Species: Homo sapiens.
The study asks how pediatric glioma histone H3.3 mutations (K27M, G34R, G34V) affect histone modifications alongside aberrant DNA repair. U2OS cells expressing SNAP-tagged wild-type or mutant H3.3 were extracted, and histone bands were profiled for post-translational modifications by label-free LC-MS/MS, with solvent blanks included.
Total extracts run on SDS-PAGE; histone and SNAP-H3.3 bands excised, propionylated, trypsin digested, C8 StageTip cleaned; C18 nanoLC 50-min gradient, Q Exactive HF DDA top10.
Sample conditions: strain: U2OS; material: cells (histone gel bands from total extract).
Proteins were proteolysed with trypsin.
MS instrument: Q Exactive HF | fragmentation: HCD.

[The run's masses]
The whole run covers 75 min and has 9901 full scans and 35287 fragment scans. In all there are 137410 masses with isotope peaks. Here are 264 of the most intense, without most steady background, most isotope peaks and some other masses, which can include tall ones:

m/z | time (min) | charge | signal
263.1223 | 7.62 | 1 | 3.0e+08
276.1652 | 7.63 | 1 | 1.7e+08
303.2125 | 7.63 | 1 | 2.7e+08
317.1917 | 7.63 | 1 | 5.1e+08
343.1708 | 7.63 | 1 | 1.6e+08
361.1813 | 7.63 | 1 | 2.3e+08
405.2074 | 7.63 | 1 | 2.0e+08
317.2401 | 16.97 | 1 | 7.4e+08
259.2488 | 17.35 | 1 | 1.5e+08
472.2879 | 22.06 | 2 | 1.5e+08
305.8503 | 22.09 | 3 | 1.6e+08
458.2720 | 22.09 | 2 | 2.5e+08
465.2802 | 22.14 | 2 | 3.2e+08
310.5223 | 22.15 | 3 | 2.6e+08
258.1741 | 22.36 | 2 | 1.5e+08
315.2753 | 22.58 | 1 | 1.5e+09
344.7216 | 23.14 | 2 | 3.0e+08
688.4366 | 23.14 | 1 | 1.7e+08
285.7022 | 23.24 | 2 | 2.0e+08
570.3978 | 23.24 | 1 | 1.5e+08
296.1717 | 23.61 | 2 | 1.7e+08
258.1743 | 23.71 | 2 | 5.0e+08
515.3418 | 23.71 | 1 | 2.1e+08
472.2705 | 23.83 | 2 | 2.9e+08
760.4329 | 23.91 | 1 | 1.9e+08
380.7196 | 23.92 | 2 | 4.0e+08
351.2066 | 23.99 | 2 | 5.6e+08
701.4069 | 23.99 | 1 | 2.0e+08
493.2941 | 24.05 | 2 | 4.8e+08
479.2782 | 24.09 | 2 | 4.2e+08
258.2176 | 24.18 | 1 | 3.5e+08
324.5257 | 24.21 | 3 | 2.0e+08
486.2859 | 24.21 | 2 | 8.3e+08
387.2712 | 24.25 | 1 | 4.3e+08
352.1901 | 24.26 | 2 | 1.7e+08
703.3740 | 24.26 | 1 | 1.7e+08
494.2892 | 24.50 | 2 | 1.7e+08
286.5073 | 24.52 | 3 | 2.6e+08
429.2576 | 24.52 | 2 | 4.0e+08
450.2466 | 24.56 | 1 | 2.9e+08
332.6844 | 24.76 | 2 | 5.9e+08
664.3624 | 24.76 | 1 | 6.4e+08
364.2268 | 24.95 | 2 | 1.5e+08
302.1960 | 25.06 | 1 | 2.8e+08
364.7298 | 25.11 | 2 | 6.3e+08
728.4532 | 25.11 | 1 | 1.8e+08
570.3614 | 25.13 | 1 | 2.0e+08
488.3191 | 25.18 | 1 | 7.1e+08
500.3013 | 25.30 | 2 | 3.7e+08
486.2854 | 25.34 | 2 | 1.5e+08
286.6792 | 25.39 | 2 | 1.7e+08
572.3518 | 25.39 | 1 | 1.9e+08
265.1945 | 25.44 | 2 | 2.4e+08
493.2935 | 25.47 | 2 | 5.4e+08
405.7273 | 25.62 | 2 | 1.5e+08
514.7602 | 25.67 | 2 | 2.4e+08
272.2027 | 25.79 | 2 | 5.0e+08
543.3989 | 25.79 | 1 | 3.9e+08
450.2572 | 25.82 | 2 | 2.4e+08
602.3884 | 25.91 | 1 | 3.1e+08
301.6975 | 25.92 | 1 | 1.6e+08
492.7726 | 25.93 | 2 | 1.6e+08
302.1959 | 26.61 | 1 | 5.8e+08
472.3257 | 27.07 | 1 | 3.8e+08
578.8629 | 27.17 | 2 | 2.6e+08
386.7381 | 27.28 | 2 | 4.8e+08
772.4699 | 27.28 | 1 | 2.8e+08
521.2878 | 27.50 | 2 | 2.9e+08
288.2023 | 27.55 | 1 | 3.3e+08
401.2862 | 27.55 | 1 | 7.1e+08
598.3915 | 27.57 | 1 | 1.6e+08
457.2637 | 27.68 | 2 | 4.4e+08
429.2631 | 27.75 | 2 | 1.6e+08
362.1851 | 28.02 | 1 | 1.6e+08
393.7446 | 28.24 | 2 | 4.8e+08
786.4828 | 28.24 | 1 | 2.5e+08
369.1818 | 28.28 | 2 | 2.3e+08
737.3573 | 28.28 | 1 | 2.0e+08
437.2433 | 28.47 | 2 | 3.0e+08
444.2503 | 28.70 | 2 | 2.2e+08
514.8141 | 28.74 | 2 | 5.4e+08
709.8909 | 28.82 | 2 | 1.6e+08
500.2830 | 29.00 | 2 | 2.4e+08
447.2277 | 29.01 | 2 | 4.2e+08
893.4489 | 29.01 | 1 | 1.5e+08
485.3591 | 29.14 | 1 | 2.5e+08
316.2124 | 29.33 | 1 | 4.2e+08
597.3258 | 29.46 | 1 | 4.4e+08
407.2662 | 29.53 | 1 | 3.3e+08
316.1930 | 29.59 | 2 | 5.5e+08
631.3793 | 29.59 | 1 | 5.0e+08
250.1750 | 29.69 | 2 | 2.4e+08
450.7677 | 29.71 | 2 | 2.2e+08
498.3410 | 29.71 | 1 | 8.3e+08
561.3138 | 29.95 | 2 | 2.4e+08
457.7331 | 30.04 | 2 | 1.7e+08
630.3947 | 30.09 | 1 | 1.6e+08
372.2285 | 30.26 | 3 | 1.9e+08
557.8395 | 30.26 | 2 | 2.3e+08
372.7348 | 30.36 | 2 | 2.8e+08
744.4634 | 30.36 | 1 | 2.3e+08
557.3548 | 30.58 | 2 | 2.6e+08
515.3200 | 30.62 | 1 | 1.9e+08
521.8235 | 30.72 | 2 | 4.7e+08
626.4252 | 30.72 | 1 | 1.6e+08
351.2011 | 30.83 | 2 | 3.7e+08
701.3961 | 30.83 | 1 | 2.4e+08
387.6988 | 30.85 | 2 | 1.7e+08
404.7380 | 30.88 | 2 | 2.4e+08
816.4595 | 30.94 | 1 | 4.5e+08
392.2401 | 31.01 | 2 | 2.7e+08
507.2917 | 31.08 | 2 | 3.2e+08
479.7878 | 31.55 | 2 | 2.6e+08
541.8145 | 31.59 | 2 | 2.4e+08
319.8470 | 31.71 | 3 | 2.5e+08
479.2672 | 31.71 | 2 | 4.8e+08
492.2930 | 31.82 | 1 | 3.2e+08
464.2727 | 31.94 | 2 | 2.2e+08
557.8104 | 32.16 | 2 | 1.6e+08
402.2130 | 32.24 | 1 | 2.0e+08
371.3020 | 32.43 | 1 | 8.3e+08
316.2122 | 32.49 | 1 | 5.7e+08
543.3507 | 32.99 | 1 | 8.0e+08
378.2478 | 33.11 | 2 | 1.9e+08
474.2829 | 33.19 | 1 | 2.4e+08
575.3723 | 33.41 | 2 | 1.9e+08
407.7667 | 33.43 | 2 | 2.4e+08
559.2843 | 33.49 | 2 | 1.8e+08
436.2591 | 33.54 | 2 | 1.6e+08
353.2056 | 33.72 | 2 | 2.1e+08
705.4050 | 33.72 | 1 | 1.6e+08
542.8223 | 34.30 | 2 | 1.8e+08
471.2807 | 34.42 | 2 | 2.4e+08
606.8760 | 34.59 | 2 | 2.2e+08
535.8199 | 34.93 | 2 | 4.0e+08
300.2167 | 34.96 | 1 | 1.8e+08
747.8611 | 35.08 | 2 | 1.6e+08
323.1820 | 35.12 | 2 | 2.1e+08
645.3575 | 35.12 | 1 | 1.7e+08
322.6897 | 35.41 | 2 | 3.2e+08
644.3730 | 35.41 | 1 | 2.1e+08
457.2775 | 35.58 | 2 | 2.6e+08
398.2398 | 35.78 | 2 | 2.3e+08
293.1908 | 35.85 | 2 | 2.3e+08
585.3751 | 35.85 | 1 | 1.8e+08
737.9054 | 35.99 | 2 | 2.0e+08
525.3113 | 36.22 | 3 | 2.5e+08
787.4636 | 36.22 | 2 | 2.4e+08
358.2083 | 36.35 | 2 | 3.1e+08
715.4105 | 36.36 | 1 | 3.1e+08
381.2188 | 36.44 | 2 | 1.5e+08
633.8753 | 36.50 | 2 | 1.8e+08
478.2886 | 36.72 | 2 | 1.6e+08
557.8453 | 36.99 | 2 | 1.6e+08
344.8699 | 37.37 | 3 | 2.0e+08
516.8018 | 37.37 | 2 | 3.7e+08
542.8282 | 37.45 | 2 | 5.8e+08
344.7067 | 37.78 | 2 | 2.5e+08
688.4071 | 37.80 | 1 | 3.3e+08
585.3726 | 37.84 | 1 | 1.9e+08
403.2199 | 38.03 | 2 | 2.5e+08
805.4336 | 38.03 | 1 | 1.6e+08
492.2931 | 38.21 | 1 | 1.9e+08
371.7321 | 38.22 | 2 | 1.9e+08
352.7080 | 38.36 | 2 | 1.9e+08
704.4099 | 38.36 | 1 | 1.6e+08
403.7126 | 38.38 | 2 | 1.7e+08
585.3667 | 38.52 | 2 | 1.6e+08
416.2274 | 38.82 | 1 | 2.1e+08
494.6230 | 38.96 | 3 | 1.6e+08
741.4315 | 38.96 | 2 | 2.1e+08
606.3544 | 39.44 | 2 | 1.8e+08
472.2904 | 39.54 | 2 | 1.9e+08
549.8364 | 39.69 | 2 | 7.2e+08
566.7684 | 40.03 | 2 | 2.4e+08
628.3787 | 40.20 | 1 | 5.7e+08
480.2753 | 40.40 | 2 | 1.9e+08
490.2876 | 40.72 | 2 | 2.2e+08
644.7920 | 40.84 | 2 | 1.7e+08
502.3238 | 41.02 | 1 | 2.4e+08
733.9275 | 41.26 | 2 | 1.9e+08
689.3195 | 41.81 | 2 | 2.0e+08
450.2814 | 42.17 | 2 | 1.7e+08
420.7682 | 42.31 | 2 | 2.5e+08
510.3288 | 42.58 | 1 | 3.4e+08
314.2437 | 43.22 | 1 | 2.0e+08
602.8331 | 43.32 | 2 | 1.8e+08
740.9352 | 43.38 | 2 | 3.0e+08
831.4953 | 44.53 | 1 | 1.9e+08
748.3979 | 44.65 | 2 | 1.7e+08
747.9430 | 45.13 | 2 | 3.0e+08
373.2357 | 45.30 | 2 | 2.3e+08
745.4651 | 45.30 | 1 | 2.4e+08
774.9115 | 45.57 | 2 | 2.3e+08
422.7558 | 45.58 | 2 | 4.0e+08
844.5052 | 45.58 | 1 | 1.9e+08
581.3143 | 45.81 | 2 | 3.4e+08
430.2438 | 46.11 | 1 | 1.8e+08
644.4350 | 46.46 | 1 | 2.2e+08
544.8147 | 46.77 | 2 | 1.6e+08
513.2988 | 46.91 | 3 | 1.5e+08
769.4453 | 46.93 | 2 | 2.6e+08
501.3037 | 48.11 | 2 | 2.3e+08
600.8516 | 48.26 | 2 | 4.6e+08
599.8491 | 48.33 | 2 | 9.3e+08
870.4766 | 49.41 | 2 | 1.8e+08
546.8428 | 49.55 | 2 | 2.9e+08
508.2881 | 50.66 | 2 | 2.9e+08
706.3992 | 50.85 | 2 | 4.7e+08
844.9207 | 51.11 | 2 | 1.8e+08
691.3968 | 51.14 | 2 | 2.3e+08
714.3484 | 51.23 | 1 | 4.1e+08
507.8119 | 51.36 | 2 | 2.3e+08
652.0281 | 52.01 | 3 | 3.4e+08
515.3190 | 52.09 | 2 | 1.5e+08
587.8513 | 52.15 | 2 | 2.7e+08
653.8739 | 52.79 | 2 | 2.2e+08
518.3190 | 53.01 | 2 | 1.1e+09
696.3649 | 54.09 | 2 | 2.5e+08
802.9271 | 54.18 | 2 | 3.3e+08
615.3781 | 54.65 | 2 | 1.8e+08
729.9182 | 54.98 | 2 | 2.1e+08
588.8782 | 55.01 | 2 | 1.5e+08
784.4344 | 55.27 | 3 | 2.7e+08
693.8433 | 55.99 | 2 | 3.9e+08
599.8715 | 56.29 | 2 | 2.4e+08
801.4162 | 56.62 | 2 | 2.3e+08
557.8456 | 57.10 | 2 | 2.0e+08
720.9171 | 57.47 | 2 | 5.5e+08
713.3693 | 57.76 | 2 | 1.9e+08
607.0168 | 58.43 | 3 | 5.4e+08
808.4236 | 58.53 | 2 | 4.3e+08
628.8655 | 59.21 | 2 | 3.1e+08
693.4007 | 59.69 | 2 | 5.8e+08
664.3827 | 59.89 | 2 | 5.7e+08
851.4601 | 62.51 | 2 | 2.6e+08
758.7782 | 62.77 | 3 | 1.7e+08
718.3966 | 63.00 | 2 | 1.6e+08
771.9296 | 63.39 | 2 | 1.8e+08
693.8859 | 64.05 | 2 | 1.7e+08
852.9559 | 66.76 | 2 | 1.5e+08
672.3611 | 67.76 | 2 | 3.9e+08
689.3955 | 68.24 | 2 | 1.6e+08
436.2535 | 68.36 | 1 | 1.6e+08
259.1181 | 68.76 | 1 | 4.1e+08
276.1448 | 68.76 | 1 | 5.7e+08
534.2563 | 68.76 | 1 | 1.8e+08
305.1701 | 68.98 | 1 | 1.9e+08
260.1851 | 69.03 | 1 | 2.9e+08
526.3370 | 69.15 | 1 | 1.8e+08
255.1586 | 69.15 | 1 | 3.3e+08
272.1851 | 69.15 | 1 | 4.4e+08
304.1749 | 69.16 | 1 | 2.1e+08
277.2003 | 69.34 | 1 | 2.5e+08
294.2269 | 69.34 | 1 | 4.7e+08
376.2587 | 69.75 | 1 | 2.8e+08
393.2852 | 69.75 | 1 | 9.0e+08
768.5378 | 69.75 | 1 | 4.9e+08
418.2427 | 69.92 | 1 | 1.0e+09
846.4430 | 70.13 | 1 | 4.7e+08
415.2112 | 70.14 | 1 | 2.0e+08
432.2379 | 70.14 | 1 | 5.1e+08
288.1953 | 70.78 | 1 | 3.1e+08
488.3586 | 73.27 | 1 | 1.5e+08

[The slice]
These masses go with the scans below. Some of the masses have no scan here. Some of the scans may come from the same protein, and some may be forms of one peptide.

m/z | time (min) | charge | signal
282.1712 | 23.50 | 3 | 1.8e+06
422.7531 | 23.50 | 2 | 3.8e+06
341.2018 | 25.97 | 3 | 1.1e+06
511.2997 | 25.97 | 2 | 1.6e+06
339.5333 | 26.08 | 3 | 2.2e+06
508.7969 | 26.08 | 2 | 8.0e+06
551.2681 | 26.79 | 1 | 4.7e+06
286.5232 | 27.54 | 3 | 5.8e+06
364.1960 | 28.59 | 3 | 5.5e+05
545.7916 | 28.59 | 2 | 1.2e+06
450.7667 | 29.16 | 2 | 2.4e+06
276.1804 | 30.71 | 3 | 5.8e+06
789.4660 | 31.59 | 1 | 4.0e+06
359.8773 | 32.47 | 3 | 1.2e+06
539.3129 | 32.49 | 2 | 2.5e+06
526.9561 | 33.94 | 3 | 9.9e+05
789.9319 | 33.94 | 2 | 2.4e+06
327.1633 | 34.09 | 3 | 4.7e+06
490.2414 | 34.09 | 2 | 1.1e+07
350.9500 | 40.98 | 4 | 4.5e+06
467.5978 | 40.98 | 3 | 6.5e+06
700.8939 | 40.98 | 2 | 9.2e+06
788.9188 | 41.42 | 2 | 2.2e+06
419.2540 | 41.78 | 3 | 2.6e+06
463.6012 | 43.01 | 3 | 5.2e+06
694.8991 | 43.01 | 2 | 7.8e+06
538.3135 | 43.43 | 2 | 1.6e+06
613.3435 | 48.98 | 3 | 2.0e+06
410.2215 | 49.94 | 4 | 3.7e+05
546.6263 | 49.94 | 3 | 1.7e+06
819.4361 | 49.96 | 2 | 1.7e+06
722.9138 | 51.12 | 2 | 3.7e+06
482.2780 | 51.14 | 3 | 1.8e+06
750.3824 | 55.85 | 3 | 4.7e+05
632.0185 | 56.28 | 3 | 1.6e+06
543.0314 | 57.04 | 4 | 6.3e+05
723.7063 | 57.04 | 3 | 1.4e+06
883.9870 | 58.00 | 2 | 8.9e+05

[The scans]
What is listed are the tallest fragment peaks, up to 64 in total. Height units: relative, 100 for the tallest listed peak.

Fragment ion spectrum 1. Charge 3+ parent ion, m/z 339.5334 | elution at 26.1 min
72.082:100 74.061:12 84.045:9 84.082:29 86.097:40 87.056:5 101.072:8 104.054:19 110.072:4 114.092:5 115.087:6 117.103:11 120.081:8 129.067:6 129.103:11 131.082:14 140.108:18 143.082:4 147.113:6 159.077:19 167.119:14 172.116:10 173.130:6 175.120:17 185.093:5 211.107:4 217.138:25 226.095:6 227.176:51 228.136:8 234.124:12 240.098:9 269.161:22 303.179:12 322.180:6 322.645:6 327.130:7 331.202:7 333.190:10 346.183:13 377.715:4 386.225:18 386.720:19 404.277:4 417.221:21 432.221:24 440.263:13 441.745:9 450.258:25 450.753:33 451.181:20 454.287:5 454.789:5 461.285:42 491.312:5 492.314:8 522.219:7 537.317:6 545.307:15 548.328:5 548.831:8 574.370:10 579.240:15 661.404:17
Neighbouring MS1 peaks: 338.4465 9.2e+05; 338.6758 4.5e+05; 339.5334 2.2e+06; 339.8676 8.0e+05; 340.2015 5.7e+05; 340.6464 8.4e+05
Peptide matches:
1) VQQSLGTRK (confident, 99%)
Assignments: 72.082 -> imm V, 74.061 -> y1^2, 84.045 -> imm Q-NH3, 84.082 -> imm K-NH3, 86.097 -> imm L/I, 101.072 -> imm Q, 129.103 -> y1-H2O, 147.113 -> y1, 211.107 -> b2-NH3, 228.136 -> b2, 331.202 -> y6^2, 386.225 -> y7-H2O^2, 386.720 -> y7-NH3^2, 450.258 -> y8-H2O^2, 450.753 -> y8-NH3^2, 461.285 -> y4, 574.370 -> y5, 661.404 -> y6

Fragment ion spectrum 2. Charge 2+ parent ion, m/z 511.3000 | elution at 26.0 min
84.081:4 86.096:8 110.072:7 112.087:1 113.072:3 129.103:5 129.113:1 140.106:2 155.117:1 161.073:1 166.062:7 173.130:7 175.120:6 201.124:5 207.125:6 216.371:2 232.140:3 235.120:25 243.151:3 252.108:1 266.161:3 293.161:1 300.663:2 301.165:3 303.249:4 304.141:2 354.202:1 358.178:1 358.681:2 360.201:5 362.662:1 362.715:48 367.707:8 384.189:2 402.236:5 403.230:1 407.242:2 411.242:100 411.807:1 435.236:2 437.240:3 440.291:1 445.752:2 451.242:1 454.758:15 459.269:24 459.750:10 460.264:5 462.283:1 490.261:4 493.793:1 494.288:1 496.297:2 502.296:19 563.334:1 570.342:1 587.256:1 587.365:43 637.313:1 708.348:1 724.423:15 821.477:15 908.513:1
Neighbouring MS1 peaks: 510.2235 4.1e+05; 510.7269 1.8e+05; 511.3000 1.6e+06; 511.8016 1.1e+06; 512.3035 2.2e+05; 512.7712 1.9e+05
Peptide matches:
1) LSPHKVQGR (confident, 99%)
Assignments: 84.081 -> imm K-NH3, 86.096 -> imm L/I, 110.072 -> imm H, 112.087 -> imm R-NH3, 129.113 -> imm R, 173.130 -> a2, 175.120 -> y1, 201.124 -> b2, 207.125 -> internal PH-CO, 232.140 -> y2, 235.120 -> internal PH, 266.161 -> internal HK, 354.202 -> y6-NH3^2, 360.201 -> y3, 362.715 -> y6^2, 407.242 -> a4, 411.242 -> y7^2, 435.236 -> b4, 445.752 -> y8-H2O^2, 454.758 -> y8^2, 459.269 -> y4, 462.283 -> internal PHKV, 502.296 -> precursor-H2O^2, 563.334 -> b5, 570.342 -> y5-NH3, 587.365 -> y5, 724.423 -> y6, 821.477 -> y7, 908.513 -> y8

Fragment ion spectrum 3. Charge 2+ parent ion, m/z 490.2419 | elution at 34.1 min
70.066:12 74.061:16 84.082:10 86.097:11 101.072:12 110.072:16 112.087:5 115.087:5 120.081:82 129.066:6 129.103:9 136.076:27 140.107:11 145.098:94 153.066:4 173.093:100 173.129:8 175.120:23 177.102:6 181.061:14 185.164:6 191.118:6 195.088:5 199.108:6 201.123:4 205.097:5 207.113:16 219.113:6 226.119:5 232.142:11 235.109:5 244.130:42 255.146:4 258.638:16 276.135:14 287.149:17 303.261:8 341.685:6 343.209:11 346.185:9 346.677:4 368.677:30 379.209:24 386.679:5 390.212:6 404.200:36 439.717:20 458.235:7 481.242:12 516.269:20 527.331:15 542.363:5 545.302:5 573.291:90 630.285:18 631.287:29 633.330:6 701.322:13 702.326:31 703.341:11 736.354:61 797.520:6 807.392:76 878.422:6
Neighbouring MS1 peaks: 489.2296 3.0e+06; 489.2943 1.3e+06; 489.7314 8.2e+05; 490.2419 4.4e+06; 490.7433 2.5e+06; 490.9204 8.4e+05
Peptide matches:
1) TAAYGHFGR (confident, 99%)
Assignments: 74.061 -> a1, 110.072 -> imm H, 112.087 -> imm R-NH3, 120.081 -> imm F, 136.076 -> imm Y, 145.098 -> a2, 173.093 -> b2, 175.120 -> y1, 177.102 -> internal FG-CO, 195.088 -> internal GH, 205.097 -> internal FG, 207.113 -> internal AY-CO, 226.119 -> b3-H2O, 232.142 -> y2, 235.109 -> internal AY, 244.130 -> b3, 258.638 -> y4^2, 287.149 -> y5^2, 368.677 -> y6^2, 379.209 -> y3, 404.200 -> y7^2, 439.717 -> y8^2, 481.242 -> precursor-H2O^2, 516.269 -> y4, 573.291 -> y5, 736.354 -> y6, 807.392 -> y7, 878.422 -> y8

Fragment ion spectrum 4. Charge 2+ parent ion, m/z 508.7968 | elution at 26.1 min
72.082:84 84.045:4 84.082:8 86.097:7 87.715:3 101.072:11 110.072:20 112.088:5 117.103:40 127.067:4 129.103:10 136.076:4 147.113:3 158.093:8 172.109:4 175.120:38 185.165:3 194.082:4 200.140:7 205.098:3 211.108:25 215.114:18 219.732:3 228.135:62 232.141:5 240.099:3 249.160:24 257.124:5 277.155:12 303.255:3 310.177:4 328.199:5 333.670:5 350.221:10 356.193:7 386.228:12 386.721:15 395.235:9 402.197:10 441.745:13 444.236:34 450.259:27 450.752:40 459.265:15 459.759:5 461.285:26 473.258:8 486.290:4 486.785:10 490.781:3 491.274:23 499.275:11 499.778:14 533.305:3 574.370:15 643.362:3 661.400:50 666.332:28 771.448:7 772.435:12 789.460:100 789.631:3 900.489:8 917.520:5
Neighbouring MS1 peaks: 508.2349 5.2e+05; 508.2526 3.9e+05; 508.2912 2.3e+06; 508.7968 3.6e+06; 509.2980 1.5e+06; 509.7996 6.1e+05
The same neutral mass as scan 1, at another charge and at about the same time. Shared peaks include that scan's b2, y1, y4, y5 and y6.
Peptide matches:
1) VQQSLGTRK (confident, 99%)
Assignments: 72.082 -> imm V, 84.045 -> imm Q-NH3, 84.082 -> imm K-NH3, 86.097 -> imm L/I, 101.072 -> imm Q, 112.088 -> imm R-NH3, 129.103 -> y1-H2O, 147.113 -> y1, 200.140 -> a2, 211.108 -> b2-NH3, 228.135 -> b2, 257.124 -> internal QQ, 328.199 -> a3, 356.193 -> b3, 386.228 -> y7-H2O^2, 386.721 -> y7-NH3^2, 395.235 -> y7^2, 450.259 -> y8-H2O^2, 450.752 -> y8-NH3^2, 459.265 -> y8^2, 461.285 -> y4, 574.370 -> y5, 661.400 -> y6, 771.448 -> y7-H2O, 772.435 -> y7-NH3, 789.460 -> y7, 900.489 -> y8-NH3, 917.520 -> y8

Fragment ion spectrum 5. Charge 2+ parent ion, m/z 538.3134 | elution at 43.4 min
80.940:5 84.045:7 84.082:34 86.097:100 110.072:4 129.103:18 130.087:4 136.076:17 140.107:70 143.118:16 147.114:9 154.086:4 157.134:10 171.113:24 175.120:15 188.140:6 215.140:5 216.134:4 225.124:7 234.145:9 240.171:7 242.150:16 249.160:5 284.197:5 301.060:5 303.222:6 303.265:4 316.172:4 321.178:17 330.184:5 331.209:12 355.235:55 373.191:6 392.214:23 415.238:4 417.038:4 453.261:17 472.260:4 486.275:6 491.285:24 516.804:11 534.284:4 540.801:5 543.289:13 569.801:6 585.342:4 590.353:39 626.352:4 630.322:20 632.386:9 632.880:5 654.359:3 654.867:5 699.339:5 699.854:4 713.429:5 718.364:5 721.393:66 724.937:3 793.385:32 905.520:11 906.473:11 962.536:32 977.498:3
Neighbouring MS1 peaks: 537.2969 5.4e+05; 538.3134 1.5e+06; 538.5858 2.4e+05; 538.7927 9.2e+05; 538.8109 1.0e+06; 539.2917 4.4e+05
Peptide matches:
1) LGK[+56.0262]MVVASSK (fairly confident, 90%)
Assignments: 84.082 -> imm K-NH3, 86.097 -> imm L/I, 129.103 -> y1-H2O, 130.087 -> y1-NH3, 143.118 -> a2, 147.114 -> y1, 171.113 -> b2, 216.134 -> y2-H2O, 234.145 -> y2, 242.150 -> internal GK[+56.0262], 316.172 -> internal K[+56.0262]M, 321.178 -> y3, 330.184 -> internal MVV, 355.235 -> b3, 373.191 -> internal GK[+56.0262]M, 392.214 -> y4, 415.238 -> internal K[+56.0262]MV, 453.261 -> y8^2, 472.260 -> internal GK[+56.0262]MV, 486.275 -> b4, 491.285 -> y5, 585.342 -> b5, 590.353 -> y6, 721.393 -> y7, 905.520 -> y8, 962.536 -> y9

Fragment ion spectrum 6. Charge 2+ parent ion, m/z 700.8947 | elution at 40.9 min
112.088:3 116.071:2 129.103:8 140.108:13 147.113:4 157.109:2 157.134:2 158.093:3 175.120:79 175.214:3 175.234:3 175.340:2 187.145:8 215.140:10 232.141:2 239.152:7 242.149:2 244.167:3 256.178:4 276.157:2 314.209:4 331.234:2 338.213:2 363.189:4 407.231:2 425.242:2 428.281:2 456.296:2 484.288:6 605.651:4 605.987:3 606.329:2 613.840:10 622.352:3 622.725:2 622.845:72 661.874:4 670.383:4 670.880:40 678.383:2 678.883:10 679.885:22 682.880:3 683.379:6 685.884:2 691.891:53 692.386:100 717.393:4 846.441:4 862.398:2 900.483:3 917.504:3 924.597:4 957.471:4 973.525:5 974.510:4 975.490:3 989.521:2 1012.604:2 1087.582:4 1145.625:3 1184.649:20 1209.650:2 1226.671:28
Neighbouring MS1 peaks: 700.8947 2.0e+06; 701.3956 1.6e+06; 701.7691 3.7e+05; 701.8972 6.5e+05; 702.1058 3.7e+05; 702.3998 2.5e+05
Peptide matches:
1) VRVELSTGMPRR (fairly confident, 90%)
Assignments: 112.088 -> imm R-NH3, 157.109 -> y1-H2O, 158.093 -> y1-NH3, 175.120 -> y1, 239.152 -> b2-NH3, 256.178 -> b2, 338.213 -> b3-NH3, 428.281 -> y3, 456.296 -> a4, 484.288 -> b4, 613.840 -> b11^2, 691.891 -> precursor-H2O^2, 692.386 -> precursor-NH3^2, 717.393 -> y6, 900.483 -> y8-NH3, 917.504 -> y8, 973.525 -> b9, 1145.625 -> y10, 1209.650 -> b11-NH3, 1226.671 -> b11

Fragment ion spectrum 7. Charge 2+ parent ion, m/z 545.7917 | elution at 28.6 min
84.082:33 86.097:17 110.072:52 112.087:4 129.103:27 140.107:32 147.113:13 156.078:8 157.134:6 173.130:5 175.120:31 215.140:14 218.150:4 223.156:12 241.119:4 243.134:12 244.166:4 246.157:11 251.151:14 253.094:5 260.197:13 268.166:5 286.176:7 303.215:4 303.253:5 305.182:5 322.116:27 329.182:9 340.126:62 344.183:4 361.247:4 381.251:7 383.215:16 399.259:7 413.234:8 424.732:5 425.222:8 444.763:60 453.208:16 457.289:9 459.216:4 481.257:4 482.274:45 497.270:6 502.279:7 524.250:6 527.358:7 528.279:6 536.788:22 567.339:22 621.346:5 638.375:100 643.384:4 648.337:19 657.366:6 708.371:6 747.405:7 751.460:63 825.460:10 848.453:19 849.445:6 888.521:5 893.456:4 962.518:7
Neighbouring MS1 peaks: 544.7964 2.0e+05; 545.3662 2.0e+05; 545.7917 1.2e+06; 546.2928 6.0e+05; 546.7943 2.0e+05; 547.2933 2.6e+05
Peptide matches:
1) SDHLAK[+56.0262]HAR (fairly confident, 90%)
Assignments: 86.097 -> imm L/I, 110.072 -> imm H, 112.087 -> imm R-NH3, 175.120 -> y1, 223.156 -> internal HL-CO, 246.157 -> y2, 251.151 -> internal HL, 253.094 -> internal DH, 322.116 -> b3-H2O, 340.126 -> b3, 383.215 -> y3, 444.763 -> y7^2, 453.208 -> b4, 502.279 -> y8^2, 524.250 -> b5, 536.788 -> precursor-H2O^2, 567.339 -> y4, 621.346 -> y5-NH3, 638.375 -> y5, 708.371 -> b6, 751.460 -> y6, 888.521 -> y7

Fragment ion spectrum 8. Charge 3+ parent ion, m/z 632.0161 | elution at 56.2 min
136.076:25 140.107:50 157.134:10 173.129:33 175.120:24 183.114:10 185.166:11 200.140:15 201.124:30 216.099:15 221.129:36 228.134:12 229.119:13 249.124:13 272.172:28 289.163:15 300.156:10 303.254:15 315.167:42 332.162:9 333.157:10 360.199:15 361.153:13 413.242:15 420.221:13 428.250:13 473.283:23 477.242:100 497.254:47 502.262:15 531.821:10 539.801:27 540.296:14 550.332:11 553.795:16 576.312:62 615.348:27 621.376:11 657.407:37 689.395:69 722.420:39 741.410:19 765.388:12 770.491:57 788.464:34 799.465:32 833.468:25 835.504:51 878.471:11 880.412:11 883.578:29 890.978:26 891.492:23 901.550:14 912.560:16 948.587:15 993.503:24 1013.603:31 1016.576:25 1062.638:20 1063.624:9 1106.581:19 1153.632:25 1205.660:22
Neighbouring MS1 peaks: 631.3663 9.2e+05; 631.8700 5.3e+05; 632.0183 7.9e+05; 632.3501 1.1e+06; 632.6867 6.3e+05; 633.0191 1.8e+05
Peptide matches:
1) LDK[+56.0262]SQIHDIVLVGGSTR (fairly confident, 85%)
Assignments: 175.120 -> y1, 201.124 -> a2, 216.099 -> internal SQ, 229.119 -> b2, 300.156 -> internal DK[+56.0262], 413.242 -> b3, 420.221 -> y4, 477.242 -> y5, 497.254 -> b8^2, 553.795 -> b9^2, 576.312 -> y6, 689.395 -> y7, 741.410 -> b6, 788.464 -> y8, 833.468 -> y15^2, 878.471 -> b7, 890.978 -> y16^2, 901.550 -> y9, 993.503 -> b8, 1016.576 -> y10, 1106.581 -> b9, 1153.632 -> y11, 1205.660 -> b10

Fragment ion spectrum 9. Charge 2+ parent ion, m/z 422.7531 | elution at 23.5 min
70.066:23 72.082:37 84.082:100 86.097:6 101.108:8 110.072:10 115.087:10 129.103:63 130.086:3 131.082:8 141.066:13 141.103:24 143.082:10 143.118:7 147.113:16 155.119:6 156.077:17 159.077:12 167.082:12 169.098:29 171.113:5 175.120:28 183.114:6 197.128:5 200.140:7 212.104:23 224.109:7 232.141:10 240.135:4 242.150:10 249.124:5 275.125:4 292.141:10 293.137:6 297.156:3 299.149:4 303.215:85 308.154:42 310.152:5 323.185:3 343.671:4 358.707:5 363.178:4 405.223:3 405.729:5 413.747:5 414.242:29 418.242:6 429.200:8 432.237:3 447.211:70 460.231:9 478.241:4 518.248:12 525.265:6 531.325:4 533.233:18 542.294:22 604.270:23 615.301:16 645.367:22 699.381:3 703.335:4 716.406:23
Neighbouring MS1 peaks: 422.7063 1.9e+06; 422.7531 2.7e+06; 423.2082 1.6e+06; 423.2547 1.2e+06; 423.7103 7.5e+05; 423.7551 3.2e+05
Peptide matches:
1) KANLDKR (confident, 99%)
Assignments: 84.082 -> imm K-NH3, 86.097 -> imm L/I, 101.108 -> a1, 175.120 -> y1, 183.114 -> b2-NH3, 200.140 -> b2, 297.156 -> b3-NH3, 303.215 -> y2, 323.185 -> y5^2, 358.707 -> y6^2, 413.747 -> precursor-H2O^2, 414.242 -> precursor-NH3^2, 418.242 -> y3, 525.265 -> b5-NH3, 531.325 -> y4, 542.294 -> b5, 645.367 -> y5, 699.381 -> y6-NH3, 716.406 -> y6
Probably mixed in: AAVAGEDGR (2+), giving 143.082 -> b2, 232.141 -> y2, 242.150 -> b3, 533.233 -> y5, 604.270 -> y6, 703.335 -> y7

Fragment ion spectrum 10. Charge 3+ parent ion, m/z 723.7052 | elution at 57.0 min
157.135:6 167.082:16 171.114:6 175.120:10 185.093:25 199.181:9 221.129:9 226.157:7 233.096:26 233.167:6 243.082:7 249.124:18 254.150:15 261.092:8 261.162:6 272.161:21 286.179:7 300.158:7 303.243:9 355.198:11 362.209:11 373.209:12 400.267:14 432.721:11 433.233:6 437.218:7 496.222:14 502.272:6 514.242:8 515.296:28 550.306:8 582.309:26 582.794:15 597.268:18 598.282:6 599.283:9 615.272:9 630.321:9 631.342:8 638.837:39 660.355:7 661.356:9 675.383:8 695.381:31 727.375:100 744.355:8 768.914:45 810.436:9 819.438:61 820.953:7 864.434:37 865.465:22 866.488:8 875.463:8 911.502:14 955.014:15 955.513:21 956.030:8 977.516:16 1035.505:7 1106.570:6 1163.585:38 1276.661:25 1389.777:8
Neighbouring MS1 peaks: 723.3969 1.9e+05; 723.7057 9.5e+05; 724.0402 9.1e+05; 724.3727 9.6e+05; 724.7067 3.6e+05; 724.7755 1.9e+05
Peptide matches:
1) EMSK[+56.0262]TFIIGELHPDDRPK (fairly confident, 90%)
Assignments: 171.114 -> internal IG, 221.129 -> internal TF-CO, 226.157 -> y2-H2O, 233.096 -> a2, 233.167 -> internal FI-CO, 243.082 -> b2-H2O, 249.124 -> internal TF, 254.150 -> internal SK[+56.0262]-H2O, 261.092 -> b2, 261.162 -> internal FI, 272.161 -> internal SK[+56.0262], 286.179 -> internal K[+56.0262]T, 300.158 -> internal IGE, 355.198 -> internal SK[+56.0262]T-H2O, 362.209 -> internal TFI, 373.209 -> internal SK[+56.0262]T, 400.267 -> y3, 432.721 -> y7^2, 437.218 -> internal GELH, 515.296 -> y4, 630.321 -> y5, 638.837 -> y11^2, 695.381 -> y12^2, 727.375 -> y6, 768.914 -> y13^2, 810.436 -> y14-H2O^2, 819.438 -> y14^2, 864.434 -> y7, 911.502 -> y15^2, 955.014 -> y16^2, 955.513 -> y16^2 13C, 977.516 -> y8, 1106.570 -> y9, 1163.585 -> y10, 1276.661 -> y11

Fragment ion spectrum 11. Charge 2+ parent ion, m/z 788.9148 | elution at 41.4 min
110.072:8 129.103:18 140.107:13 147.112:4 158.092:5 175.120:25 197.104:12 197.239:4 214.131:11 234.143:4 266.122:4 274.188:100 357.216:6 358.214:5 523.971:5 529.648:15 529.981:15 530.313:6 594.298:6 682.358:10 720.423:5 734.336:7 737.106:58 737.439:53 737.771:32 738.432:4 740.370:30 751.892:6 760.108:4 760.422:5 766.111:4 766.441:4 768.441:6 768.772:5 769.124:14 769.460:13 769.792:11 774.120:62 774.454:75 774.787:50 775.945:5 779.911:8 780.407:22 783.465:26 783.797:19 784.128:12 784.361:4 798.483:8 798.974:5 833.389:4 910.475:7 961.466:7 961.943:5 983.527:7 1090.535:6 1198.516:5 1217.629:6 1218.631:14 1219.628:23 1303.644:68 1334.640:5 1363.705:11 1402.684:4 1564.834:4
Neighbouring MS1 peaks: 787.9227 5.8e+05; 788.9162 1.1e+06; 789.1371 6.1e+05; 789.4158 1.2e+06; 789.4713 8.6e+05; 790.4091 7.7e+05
Peptide matches:
1) GRPGPEGAGPAAGLDVR (fairly confident, 90%)
Assignments: 158.092 -> y1-NH3, 175.120 -> y1, 197.104 -> b2-NH3, 214.131 -> b2, 274.188 -> y2, 594.298 -> b6, 682.358 -> y15^2, 751.892 -> y16-NH3^2, 779.911 -> precursor-H2O^2, 780.407 -> precursor-NH3^2, 983.527 -> y11, 1303.644 -> b15, 1363.705 -> y15

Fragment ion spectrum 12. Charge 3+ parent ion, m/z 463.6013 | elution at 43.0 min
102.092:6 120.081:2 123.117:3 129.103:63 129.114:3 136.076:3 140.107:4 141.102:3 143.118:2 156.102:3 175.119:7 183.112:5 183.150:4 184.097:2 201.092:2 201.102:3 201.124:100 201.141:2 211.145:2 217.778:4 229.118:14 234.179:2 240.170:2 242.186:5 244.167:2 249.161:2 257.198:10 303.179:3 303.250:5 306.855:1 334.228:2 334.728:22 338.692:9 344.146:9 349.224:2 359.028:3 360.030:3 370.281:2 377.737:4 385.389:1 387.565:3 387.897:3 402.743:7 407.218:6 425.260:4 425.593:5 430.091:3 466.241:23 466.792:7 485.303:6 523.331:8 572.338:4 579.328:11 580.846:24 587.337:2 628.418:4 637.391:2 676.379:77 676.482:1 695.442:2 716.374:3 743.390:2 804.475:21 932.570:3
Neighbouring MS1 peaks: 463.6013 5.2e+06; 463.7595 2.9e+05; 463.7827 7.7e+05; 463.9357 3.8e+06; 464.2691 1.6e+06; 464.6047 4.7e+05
Peptide matches:
1) DLDLKKPIYQR (confident, 99%)
Assignments: 129.114 -> imm R, 136.076 -> imm Y, 175.119 -> y1, 183.150 -> internal PI-CO, 201.124 -> a2, 211.145 -> internal PI, 229.118 -> b2, 242.186 -> internal LK, 257.198 -> internal KK, 303.179 -> y2, 338.692 -> y5^2, 344.146 -> b3, 349.224 -> y8^3, 370.281 -> internal LKK, 387.565 -> y9^3, 387.897 -> y9^3 13C, 402.743 -> y6^2, 425.260 -> y10^3, 425.593 -> y10^3 13C, 466.241 -> y3, 466.792 -> y7^2, 523.331 -> y8^2, 572.338 -> y9-NH3^2, 579.328 -> y4, 580.846 -> y9^2, 637.391 -> y10^2, 676.379 -> y5, 804.475 -> y6, 932.570 -> y7

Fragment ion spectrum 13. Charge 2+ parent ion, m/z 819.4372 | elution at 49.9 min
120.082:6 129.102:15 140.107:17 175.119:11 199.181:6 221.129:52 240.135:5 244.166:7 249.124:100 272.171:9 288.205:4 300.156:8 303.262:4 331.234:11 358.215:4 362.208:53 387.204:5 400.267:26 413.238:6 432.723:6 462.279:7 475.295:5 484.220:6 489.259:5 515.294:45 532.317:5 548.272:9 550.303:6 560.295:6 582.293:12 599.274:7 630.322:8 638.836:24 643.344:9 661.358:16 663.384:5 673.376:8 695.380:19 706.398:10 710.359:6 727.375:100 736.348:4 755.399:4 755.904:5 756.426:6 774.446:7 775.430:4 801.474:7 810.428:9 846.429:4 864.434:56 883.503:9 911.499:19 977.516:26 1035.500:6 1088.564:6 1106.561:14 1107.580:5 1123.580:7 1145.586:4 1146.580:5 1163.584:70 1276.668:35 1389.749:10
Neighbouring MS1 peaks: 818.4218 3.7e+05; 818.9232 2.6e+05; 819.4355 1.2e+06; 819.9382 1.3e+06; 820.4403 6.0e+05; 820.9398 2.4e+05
Against scan 10, the neutral mass is about 531.23 Da lighter. The peaks in common include that scan's y7, y7^2, y8, y9, y10, y11, y11^2 and y12^2.
Peptide matches:
1) TFIIGELHPDDRPK (confident, 99%)
Assignments: 120.082 -> imm F, 129.102 -> y1-H2O, 221.129 -> a2, 244.166 -> y2, 249.124 -> b2, 300.156 -> internal IGE, 362.208 -> b3, 400.267 -> y3, 413.238 -> internal IIGE, 432.723 -> y7^2, 475.295 -> b4, 484.220 -> internal PDDR, 489.259 -> y8^2, 515.294 -> y4, 532.317 -> b5, 582.293 -> y10^2, 630.322 -> y5, 638.836 -> y11^2, 643.344 -> b6-H2O, 661.358 -> b6, 695.380 -> y12^2, 727.375 -> y6, 756.426 -> b7-H2O, 774.446 -> b7, 810.428 -> precursor-H2O^2, 846.429 -> y7-H2O, 864.434 -> y7, 883.503 -> a8, 911.499 -> b8, 977.516 -> y8, 1106.561 -> y9, 1123.580 -> b10, 1163.584 -> y10, 1276.668 -> y11, 1389.749 -> y12

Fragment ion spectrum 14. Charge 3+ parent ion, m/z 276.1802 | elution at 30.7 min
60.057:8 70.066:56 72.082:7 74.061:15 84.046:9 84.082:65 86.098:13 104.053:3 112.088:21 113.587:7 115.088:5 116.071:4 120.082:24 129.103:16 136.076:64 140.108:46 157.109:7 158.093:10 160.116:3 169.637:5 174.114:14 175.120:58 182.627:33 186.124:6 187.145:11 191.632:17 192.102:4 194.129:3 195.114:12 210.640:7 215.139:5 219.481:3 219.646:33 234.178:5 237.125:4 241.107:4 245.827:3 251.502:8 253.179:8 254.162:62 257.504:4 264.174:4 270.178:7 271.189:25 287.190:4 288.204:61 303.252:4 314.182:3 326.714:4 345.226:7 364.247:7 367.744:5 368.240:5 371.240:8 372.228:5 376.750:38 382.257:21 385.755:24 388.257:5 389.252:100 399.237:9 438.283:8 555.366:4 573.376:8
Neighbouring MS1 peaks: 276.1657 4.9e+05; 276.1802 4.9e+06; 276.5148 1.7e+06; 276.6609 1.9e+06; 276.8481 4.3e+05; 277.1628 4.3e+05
Peptide matches:
1) RTLPAIR (tentative, 55%)
Assignments: 70.066 -> imm P, 74.061 -> imm T, 86.098 -> imm L/I, 112.088 -> imm R-NH3, 157.109 -> y1-H2O, 158.093 -> y1-NH3, 175.120 -> y1, 186.124 -> b3^2, 270.178 -> precursor-H2O^3, 288.204 -> y2, 326.714 -> b6^2, 371.240 -> b3, 438.283 -> y4-H2O

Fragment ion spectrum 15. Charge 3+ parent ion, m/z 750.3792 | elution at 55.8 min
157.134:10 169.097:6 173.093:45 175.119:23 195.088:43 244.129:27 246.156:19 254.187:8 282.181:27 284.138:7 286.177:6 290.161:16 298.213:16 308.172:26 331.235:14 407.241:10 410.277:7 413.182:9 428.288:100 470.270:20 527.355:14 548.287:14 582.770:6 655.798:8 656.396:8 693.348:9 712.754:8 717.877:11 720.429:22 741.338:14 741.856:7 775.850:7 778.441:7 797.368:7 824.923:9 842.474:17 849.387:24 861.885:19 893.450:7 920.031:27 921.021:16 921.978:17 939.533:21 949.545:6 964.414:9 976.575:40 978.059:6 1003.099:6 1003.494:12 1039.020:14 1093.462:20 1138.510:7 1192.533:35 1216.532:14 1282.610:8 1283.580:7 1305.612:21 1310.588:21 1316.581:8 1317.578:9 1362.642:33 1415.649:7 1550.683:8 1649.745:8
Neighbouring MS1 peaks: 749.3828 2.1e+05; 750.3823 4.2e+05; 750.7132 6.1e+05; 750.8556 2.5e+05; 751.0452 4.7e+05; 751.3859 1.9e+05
Compared with scan 3, the neutral mass is about 1269.65 Da heavier. The peaks in common include that scan's b2 and b3. Moved by the same mass, divided by the ion's charge: that scan's y4^2 to 893.450 (y14^2 here), y5^2 to 921.978 (y15^2 here), y6^2 to 1003.494 (y16^2 here), y7^2 to 1039.020 (y17^2 here).
Peptide matches:
1) TAAYGHFGRDSFPWEVPK[+56.0262]K (tentative, 60%)
2) TAAYGHFGRDSFPWEVPKK[+56.0262] (doubtful, 30%)
These differ only in where the modification sits.
Assignments for the leading candidate: 173.093 -> b2, 244.129 -> b3, 331.235 -> y2, 410.277 -> y3-H2O, 413.182 -> internal PWE, 428.288 -> y3, 470.270 -> y7^2, 527.355 -> y4, 655.798 -> b12^2, 656.396 -> y5, 797.368 -> b14^2, 824.923 -> y13^2, 842.474 -> y6, 861.885 -> b15^2, 893.450 -> y14^2, 921.978 -> y15^2, 939.533 -> y7, 1003.494 -> y16^2, 1039.020 -> y17^2, 1310.588 -> b12

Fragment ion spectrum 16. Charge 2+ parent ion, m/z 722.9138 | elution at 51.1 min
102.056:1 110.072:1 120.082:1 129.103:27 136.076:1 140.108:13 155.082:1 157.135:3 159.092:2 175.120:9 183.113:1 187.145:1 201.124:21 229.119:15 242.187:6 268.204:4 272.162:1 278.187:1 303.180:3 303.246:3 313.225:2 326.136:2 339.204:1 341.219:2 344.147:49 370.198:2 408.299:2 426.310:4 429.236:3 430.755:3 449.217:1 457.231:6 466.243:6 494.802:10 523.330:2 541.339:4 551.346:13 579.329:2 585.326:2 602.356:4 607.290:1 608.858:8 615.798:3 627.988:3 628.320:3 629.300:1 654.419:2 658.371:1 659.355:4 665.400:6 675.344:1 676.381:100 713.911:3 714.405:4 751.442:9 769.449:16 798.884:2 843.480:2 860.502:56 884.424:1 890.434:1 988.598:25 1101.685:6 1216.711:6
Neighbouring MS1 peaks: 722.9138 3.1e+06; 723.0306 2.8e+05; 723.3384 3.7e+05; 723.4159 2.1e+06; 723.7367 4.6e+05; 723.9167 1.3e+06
Compared with scan 12, this peptide measures about 56.03 Da heavier. Shared peaks include that scan's b2, b3, y1, y2, y3, y4 and y5. Moved by the same mass, divided by the ion's charge: scan 12's y6 to 860.502, y6^2 to 430.755, y7 to 988.598, y7^2 to 494.802, y8^2 to 551.346.
Peptide matches:
1) DLDLKK[+56.0262]PIYQR (fairly confident, 90%)
Assignments: 136.076 -> imm Y, 175.120 -> y1, 201.124 -> a2, 229.119 -> b2, 242.187 -> internal LK, 303.180 -> y2, 313.225 -> internal KK[+56.0262], 326.136 -> b3-H2O, 344.147 -> b3, 426.310 -> internal LKK[+56.0262], 429.236 -> a4, 430.755 -> y6^2, 449.217 -> y3-NH3, 457.231 -> b4, 466.243 -> y3, 494.802 -> y7^2, 541.339 -> internal DLKK[+56.0262], 551.346 -> y8^2, 579.329 -> y4, 585.326 -> b5, 608.858 -> y9^2, 659.355 -> y5-NH3, 665.400 -> y10^2, 676.381 -> y5, 713.911 -> precursor-H2O^2, 714.405 -> precursor-NH3^2, 751.442 -> b6-H2O, 769.449 -> b6, 843.480 -> y6-NH3, 860.502 -> y6, 988.598 -> y7, 1101.685 -> y8, 1216.711 -> y9

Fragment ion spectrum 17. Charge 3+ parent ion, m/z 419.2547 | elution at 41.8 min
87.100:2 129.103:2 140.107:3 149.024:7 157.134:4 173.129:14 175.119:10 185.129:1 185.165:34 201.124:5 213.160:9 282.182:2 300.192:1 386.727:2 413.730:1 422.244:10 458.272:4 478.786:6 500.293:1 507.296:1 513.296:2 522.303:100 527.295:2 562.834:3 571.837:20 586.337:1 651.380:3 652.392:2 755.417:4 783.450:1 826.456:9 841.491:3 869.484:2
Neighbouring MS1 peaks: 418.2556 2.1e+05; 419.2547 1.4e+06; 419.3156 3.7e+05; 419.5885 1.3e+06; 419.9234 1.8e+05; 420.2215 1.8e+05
Peptide matches:
1) LVSIAGTRPSVR (confident, 99%)
Assignments: 157.134 -> internal IA-CO, 173.129 -> internal SI-CO, 175.119 -> y1, 185.129 -> internal IA, 185.165 -> a2, 201.124 -> internal SI, 213.160 -> b2, 282.182 -> b3-H2O, 300.192 -> b3, 386.727 -> y7^2, 413.730 -> y8-NH3^2, 422.244 -> y8^2, 458.272 -> y4, 478.786 -> y9^2, 513.296 -> y10-H2O^2, 522.303 -> y10^2, 562.834 -> y11-H2O^2, 571.837 -> y11^2, 755.417 -> y7-NH3, 826.456 -> y8-NH3

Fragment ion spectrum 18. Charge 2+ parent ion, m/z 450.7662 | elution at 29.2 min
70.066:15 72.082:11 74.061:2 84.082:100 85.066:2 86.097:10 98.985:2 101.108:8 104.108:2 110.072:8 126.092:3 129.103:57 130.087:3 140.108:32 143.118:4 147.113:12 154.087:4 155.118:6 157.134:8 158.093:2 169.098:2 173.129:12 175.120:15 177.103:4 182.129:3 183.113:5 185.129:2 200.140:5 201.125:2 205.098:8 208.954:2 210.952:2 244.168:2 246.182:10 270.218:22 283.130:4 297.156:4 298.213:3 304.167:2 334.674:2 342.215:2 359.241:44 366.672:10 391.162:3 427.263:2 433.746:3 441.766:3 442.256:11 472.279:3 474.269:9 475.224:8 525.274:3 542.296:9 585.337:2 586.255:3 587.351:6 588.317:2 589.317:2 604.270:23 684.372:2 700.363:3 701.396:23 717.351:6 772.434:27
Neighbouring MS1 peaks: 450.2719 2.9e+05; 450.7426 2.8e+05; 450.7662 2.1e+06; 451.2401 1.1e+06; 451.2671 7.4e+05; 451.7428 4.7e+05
Relative to scan 9, this peptide measures about 56.03 Da heavier. Shared peaks include scan 9's b2, b5 and y1. Moved by the same mass: scan 9's y2 to 359.241, y3 to 474.269, y4 to 587.351, y5 to 701.396, y6 to 772.434.
Peptide matches:
1) KANLDK[+56.0262]R (fairly confident, 90%)
Assignments: 84.082 -> imm K-NH3, 86.097 -> imm L/I, 101.108 -> a1, 158.093 -> y1-NH3, 175.120 -> y1, 182.129 -> b2-H2O, 183.113 -> b2-NH3, 200.140 -> b2, 297.156 -> b3-NH3, 342.215 -> y2-NH3, 359.241 -> y2, 427.263 -> b4, 441.766 -> precursor-H2O^2, 442.256 -> precursor-NH3^2, 474.269 -> y3, 525.274 -> b5-NH3, 542.296 -> b5, 587.351 -> y4, 684.372 -> y5-NH3, 701.396 -> y5, 772.434 -> y6

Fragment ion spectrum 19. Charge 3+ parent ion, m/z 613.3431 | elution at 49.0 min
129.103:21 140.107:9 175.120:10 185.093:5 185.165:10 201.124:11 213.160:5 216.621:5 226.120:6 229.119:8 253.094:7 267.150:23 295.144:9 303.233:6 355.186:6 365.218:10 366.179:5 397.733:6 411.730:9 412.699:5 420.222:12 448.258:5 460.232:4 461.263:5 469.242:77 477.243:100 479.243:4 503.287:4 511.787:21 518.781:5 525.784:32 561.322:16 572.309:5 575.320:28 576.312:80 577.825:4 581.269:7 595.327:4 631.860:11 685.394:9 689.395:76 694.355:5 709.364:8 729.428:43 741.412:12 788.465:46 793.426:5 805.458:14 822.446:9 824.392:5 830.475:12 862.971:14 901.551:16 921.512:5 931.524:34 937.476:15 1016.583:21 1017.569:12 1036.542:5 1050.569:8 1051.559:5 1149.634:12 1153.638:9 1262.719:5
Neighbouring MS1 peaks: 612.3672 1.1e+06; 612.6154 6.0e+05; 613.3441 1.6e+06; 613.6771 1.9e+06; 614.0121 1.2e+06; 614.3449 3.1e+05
Compared with scan 8, the neutral mass is about 56.02 Da lighter. Shared peaks include that scan's y4, y5, y6, y7, y8, y9, y10 and y11. Shifted by that mass, divided by the ion's charge: scan 8's b6 to 685.394, b7 to 822.446, b8 to 937.476, b8^2 to 469.242, b9 to 1050.569.
Peptide matches:
1) LDKSQIHDIVLVGGSTR (confident, 99%)
Assignments: 175.120 -> y1, 185.165 -> internal IV-CO, 201.124 -> a2, 213.160 -> internal IV, 229.119 -> b2, 253.094 -> internal HD, 366.179 -> internal IHD, 411.730 -> b7^2, 420.222 -> y4, 460.232 -> b8-H2O^2, 469.242 -> b8^2, 477.243 -> y5, 525.784 -> b9^2, 572.309 -> b5, 575.320 -> b10^2, 576.312 -> y6, 631.860 -> b11^2, 685.394 -> b6, 689.395 -> y7, 741.412 -> y14^2, 788.465 -> y8, 805.458 -> y15^2, 822.446 -> b7, 862.971 -> y16^2, 901.551 -> y9, 937.476 -> b8, 1016.583 -> y10, 1050.569 -> b9, 1149.634 -> b10, 1153.638 -> y11, 1262.719 -> b11

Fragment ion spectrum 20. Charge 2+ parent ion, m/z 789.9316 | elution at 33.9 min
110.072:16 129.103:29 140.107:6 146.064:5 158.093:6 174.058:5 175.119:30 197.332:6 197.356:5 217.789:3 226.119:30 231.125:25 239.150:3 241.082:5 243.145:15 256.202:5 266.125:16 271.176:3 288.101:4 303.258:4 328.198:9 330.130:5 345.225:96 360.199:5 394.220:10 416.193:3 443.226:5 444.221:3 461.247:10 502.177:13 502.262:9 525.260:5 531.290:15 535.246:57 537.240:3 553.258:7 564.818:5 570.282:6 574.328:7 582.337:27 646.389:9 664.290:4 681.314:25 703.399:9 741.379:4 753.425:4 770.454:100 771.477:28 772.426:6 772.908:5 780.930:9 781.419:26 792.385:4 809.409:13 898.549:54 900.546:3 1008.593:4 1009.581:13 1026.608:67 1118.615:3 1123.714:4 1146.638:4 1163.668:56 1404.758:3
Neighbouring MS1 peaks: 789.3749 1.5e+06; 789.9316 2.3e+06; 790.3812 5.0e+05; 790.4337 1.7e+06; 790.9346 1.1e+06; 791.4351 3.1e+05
Peptide matches:
1) [+42.0106]-MNKHQKPVLTGQR (confident, 99%)
Assignments: 110.072 -> imm H, 146.064 -> a1, 158.093 -> y1-NH3, 174.058 -> b1, 175.119 -> y1, 243.145 -> internal NK, 266.125 -> internal HQ, 288.101 -> b2, 328.198 -> y6-H2O^2, 360.199 -> y3, 394.220 -> internal KHQ, 416.193 -> b3, 444.221 -> y4-NH3, 461.247 -> y4, 525.260 -> a4, 535.246 -> b4-H2O, 553.258 -> b4, 574.328 -> y5, 582.337 -> y10^2, 646.389 -> y11^2, 664.290 -> b5-NH3, 681.314 -> b5, 703.399 -> y12^2, 753.425 -> y7-NH3, 770.454 -> y7, 780.930 -> precursor-H2O^2, 781.419 -> precursor-NH3^2, 792.385 -> b6-NH3, 809.409 -> b6, 898.549 -> y8, 1008.593 -> y9-H2O, 1009.581 -> y9-NH3, 1026.608 -> y9, 1118.615 -> b9, 1146.638 -> y10-NH3, 1163.668 -> y10

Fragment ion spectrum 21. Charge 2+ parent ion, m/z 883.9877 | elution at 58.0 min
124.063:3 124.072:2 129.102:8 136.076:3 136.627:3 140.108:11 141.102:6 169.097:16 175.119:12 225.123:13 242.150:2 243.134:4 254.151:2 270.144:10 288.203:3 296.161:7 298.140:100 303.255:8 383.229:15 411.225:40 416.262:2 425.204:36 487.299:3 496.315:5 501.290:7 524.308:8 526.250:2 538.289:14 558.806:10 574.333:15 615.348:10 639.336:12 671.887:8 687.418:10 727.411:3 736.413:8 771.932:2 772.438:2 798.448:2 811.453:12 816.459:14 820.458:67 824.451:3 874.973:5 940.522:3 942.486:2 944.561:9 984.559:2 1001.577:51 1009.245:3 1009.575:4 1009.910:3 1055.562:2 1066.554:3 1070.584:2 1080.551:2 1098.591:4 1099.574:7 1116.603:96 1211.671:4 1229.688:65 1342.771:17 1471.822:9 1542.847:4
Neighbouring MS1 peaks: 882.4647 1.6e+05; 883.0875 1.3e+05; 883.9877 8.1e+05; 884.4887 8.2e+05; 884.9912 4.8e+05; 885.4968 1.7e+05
Peptide matches:
1) APAEILN[+0.9840]GK[+56.0262]EISAQIR (tentative, 40%)
Assignments: 141.102 -> a2, 169.097 -> b2, 175.119 -> y1, 288.203 -> y2, 416.262 -> y3, 487.299 -> y4, 574.333 -> y5, 687.418 -> y6, 798.448 -> y7-H2O, 816.459 -> y7, 874.973 -> precursor-H2O^2, 1080.551 -> b10

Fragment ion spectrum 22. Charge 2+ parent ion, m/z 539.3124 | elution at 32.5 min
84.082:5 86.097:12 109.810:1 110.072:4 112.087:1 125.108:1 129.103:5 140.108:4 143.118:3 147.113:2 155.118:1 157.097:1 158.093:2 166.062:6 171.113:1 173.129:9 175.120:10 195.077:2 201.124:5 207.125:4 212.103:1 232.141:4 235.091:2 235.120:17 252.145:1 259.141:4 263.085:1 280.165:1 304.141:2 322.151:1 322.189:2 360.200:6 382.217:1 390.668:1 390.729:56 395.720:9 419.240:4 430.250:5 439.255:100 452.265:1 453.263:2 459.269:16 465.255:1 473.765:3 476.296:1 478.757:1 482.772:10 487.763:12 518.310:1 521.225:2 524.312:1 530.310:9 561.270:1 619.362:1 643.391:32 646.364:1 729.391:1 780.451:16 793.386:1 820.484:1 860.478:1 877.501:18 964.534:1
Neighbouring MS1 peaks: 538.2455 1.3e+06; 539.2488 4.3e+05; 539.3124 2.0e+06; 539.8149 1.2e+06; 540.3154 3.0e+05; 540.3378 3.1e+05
Against scan 2, the neutral mass is about 56.02 Da heavier. The peaks in common include that scan's b2, y1, y2, y3 and y4. Shifted by that mass, divided by the ion's charge: that scan's b5 to 619.362, y5 to 643.391, y6 to 780.451, y6^2 to 390.729, y7 to 877.501.
Peptide matches:
1) LSPHK[+56.0262]VQGR (fairly confident, 90%)
Assignments: 86.097 -> imm L/I, 110.072 -> imm H, 112.087 -> imm R-NH3, 158.093 -> y1-NH3, 173.129 -> a2, 175.120 -> y1, 201.124 -> b2, 207.125 -> internal PH-CO, 232.141 -> y2, 235.120 -> internal PH, 280.165 -> b3-H2O, 304.141 -> internal SPH-H2O, 322.151 -> internal SPH, 322.189 -> internal HK[+56.0262], 360.200 -> y3, 382.217 -> y6-NH3^2, 390.729 -> y6^2, 419.240 -> internal PHK[+56.0262], 439.255 -> y7^2, 459.269 -> y4, 473.765 -> y8-H2O^2, 482.772 -> y8^2, 518.310 -> internal PHK[+56.0262]V, 530.310 -> precursor-H2O^2, 619.362 -> b5, 643.391 -> y5, 780.451 -> y6, 860.478 -> y7-NH3, 877.501 -> y7, 964.534 -> y8

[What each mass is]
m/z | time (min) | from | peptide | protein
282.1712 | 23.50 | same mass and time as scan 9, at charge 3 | KANLDKR | BZW2
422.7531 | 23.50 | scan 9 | KANLDKR | BZW2
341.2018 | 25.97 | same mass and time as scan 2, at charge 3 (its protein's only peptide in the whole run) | LSPHKVQGR | IMUP (rests on one peptide)
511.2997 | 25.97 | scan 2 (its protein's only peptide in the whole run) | LSPHKVQGR | IMUP (rests on one peptide)
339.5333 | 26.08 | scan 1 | VQQSLGTRK | BZW2
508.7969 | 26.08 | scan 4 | VQQSLGTRK | BZW2
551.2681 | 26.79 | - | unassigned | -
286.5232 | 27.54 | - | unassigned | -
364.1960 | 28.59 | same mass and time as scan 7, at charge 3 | SDHLAK[+56.0262]HAR | KLF16
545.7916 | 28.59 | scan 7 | SDHLAK[+56.0262]HAR | KLF16
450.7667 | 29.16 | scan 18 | KANLDK[+56.0262]R | BZW2
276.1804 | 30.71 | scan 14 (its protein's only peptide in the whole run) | RTLPAIR (uncertain) | FTCD, if the peptide is right (rests on one peptide)
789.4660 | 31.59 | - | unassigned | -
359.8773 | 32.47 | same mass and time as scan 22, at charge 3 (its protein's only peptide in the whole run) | LSPHK[+56.0262]VQGR | IMUP (rests on one peptide)
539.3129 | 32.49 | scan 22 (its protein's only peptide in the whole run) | LSPHK[+56.0262]VQGR | IMUP (rests on one peptide)
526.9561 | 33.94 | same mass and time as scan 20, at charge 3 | [+42.0106]-MNKHQKPVLTGQR | BZW2
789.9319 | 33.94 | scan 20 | [+42.0106]-MNKHQKPVLTGQR | BZW2
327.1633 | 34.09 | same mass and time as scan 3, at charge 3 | TAAYGHFGR | MAT2A
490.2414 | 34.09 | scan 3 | TAAYGHFGR | MAT2A
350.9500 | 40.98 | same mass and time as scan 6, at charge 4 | VRVELSTGMPRR | SRSF7
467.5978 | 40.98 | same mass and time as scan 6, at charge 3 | VRVELSTGMPRR | SRSF7
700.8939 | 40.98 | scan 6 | VRVELSTGMPRR | SRSF7
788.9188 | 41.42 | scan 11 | GRPGPEGAGPAAGLDVR | KLF16
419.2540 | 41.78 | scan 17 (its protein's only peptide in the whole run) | LVSIAGTRPSVR | ELP4 (rests on one peptide)
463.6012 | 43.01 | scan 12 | DLDLKKPIYQR | MAT2A
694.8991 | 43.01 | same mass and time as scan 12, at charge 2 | DLDLKKPIYQR | MAT2A
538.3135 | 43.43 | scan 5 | LGK[+56.0262]MVVASSK | MTHFD1
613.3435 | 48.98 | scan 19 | LDKSQIHDIVLVGGSTR | HSPA8
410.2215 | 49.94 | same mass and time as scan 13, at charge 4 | TFIIGELHPDDRPK | CYB5A
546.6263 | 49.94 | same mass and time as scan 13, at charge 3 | TFIIGELHPDDRPK | CYB5A
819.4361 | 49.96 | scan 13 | TFIIGELHPDDRPK | CYB5A
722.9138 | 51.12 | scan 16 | DLDLKK[+56.0262]PIYQR | MAT2A
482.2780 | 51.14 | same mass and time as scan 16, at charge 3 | DLDLKK[+56.0262]PIYQR | MAT2A
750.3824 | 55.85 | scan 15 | TAAYGHFGRDSFPWEVPK[+56.0262]K (site uncertain) | MAT2A
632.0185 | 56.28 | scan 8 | LDK[+56.0262]SQIHDIVLVGGSTR | HSPA8
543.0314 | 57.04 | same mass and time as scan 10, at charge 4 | EMSK[+56.0262]TFIIGELHPDDRPK | CYB5A
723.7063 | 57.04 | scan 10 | EMSK[+56.0262]TFIIGELHPDDRPK | CYB5A
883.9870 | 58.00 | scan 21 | APAEILN[+0.9840]GK[+56.0262]EISAQIR (only a guess) | MTHFD1, if the peptide is right

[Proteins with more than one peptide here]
- Scans 1, 4, 9, 18 and 20: 3 peptides of eIF5-mimic protein 1 (BZW2, Q9Y6E2). These scans cover residues 1-13, 209-215 and 248-256 of its 419 residues.
- Scans 3, 12, 15 and 16: 3 peptides of S-adenosylmethionine synthase isoform type-2 (MAT2A, P31153). These scans cover residues 363-392 of its 395 residues.
- Scans 7 and 11: 2 peptides of Krueppel-like factor 16 (KLF16, Q9BXK1). These scans cover residues 28-44 and 199-207 of its 252 residues.
- Scans 10 and 13: 2 peptides of Cytochrome b5 (CYB5A, P00167). These scans cover residues 74-91 of its 134 residues.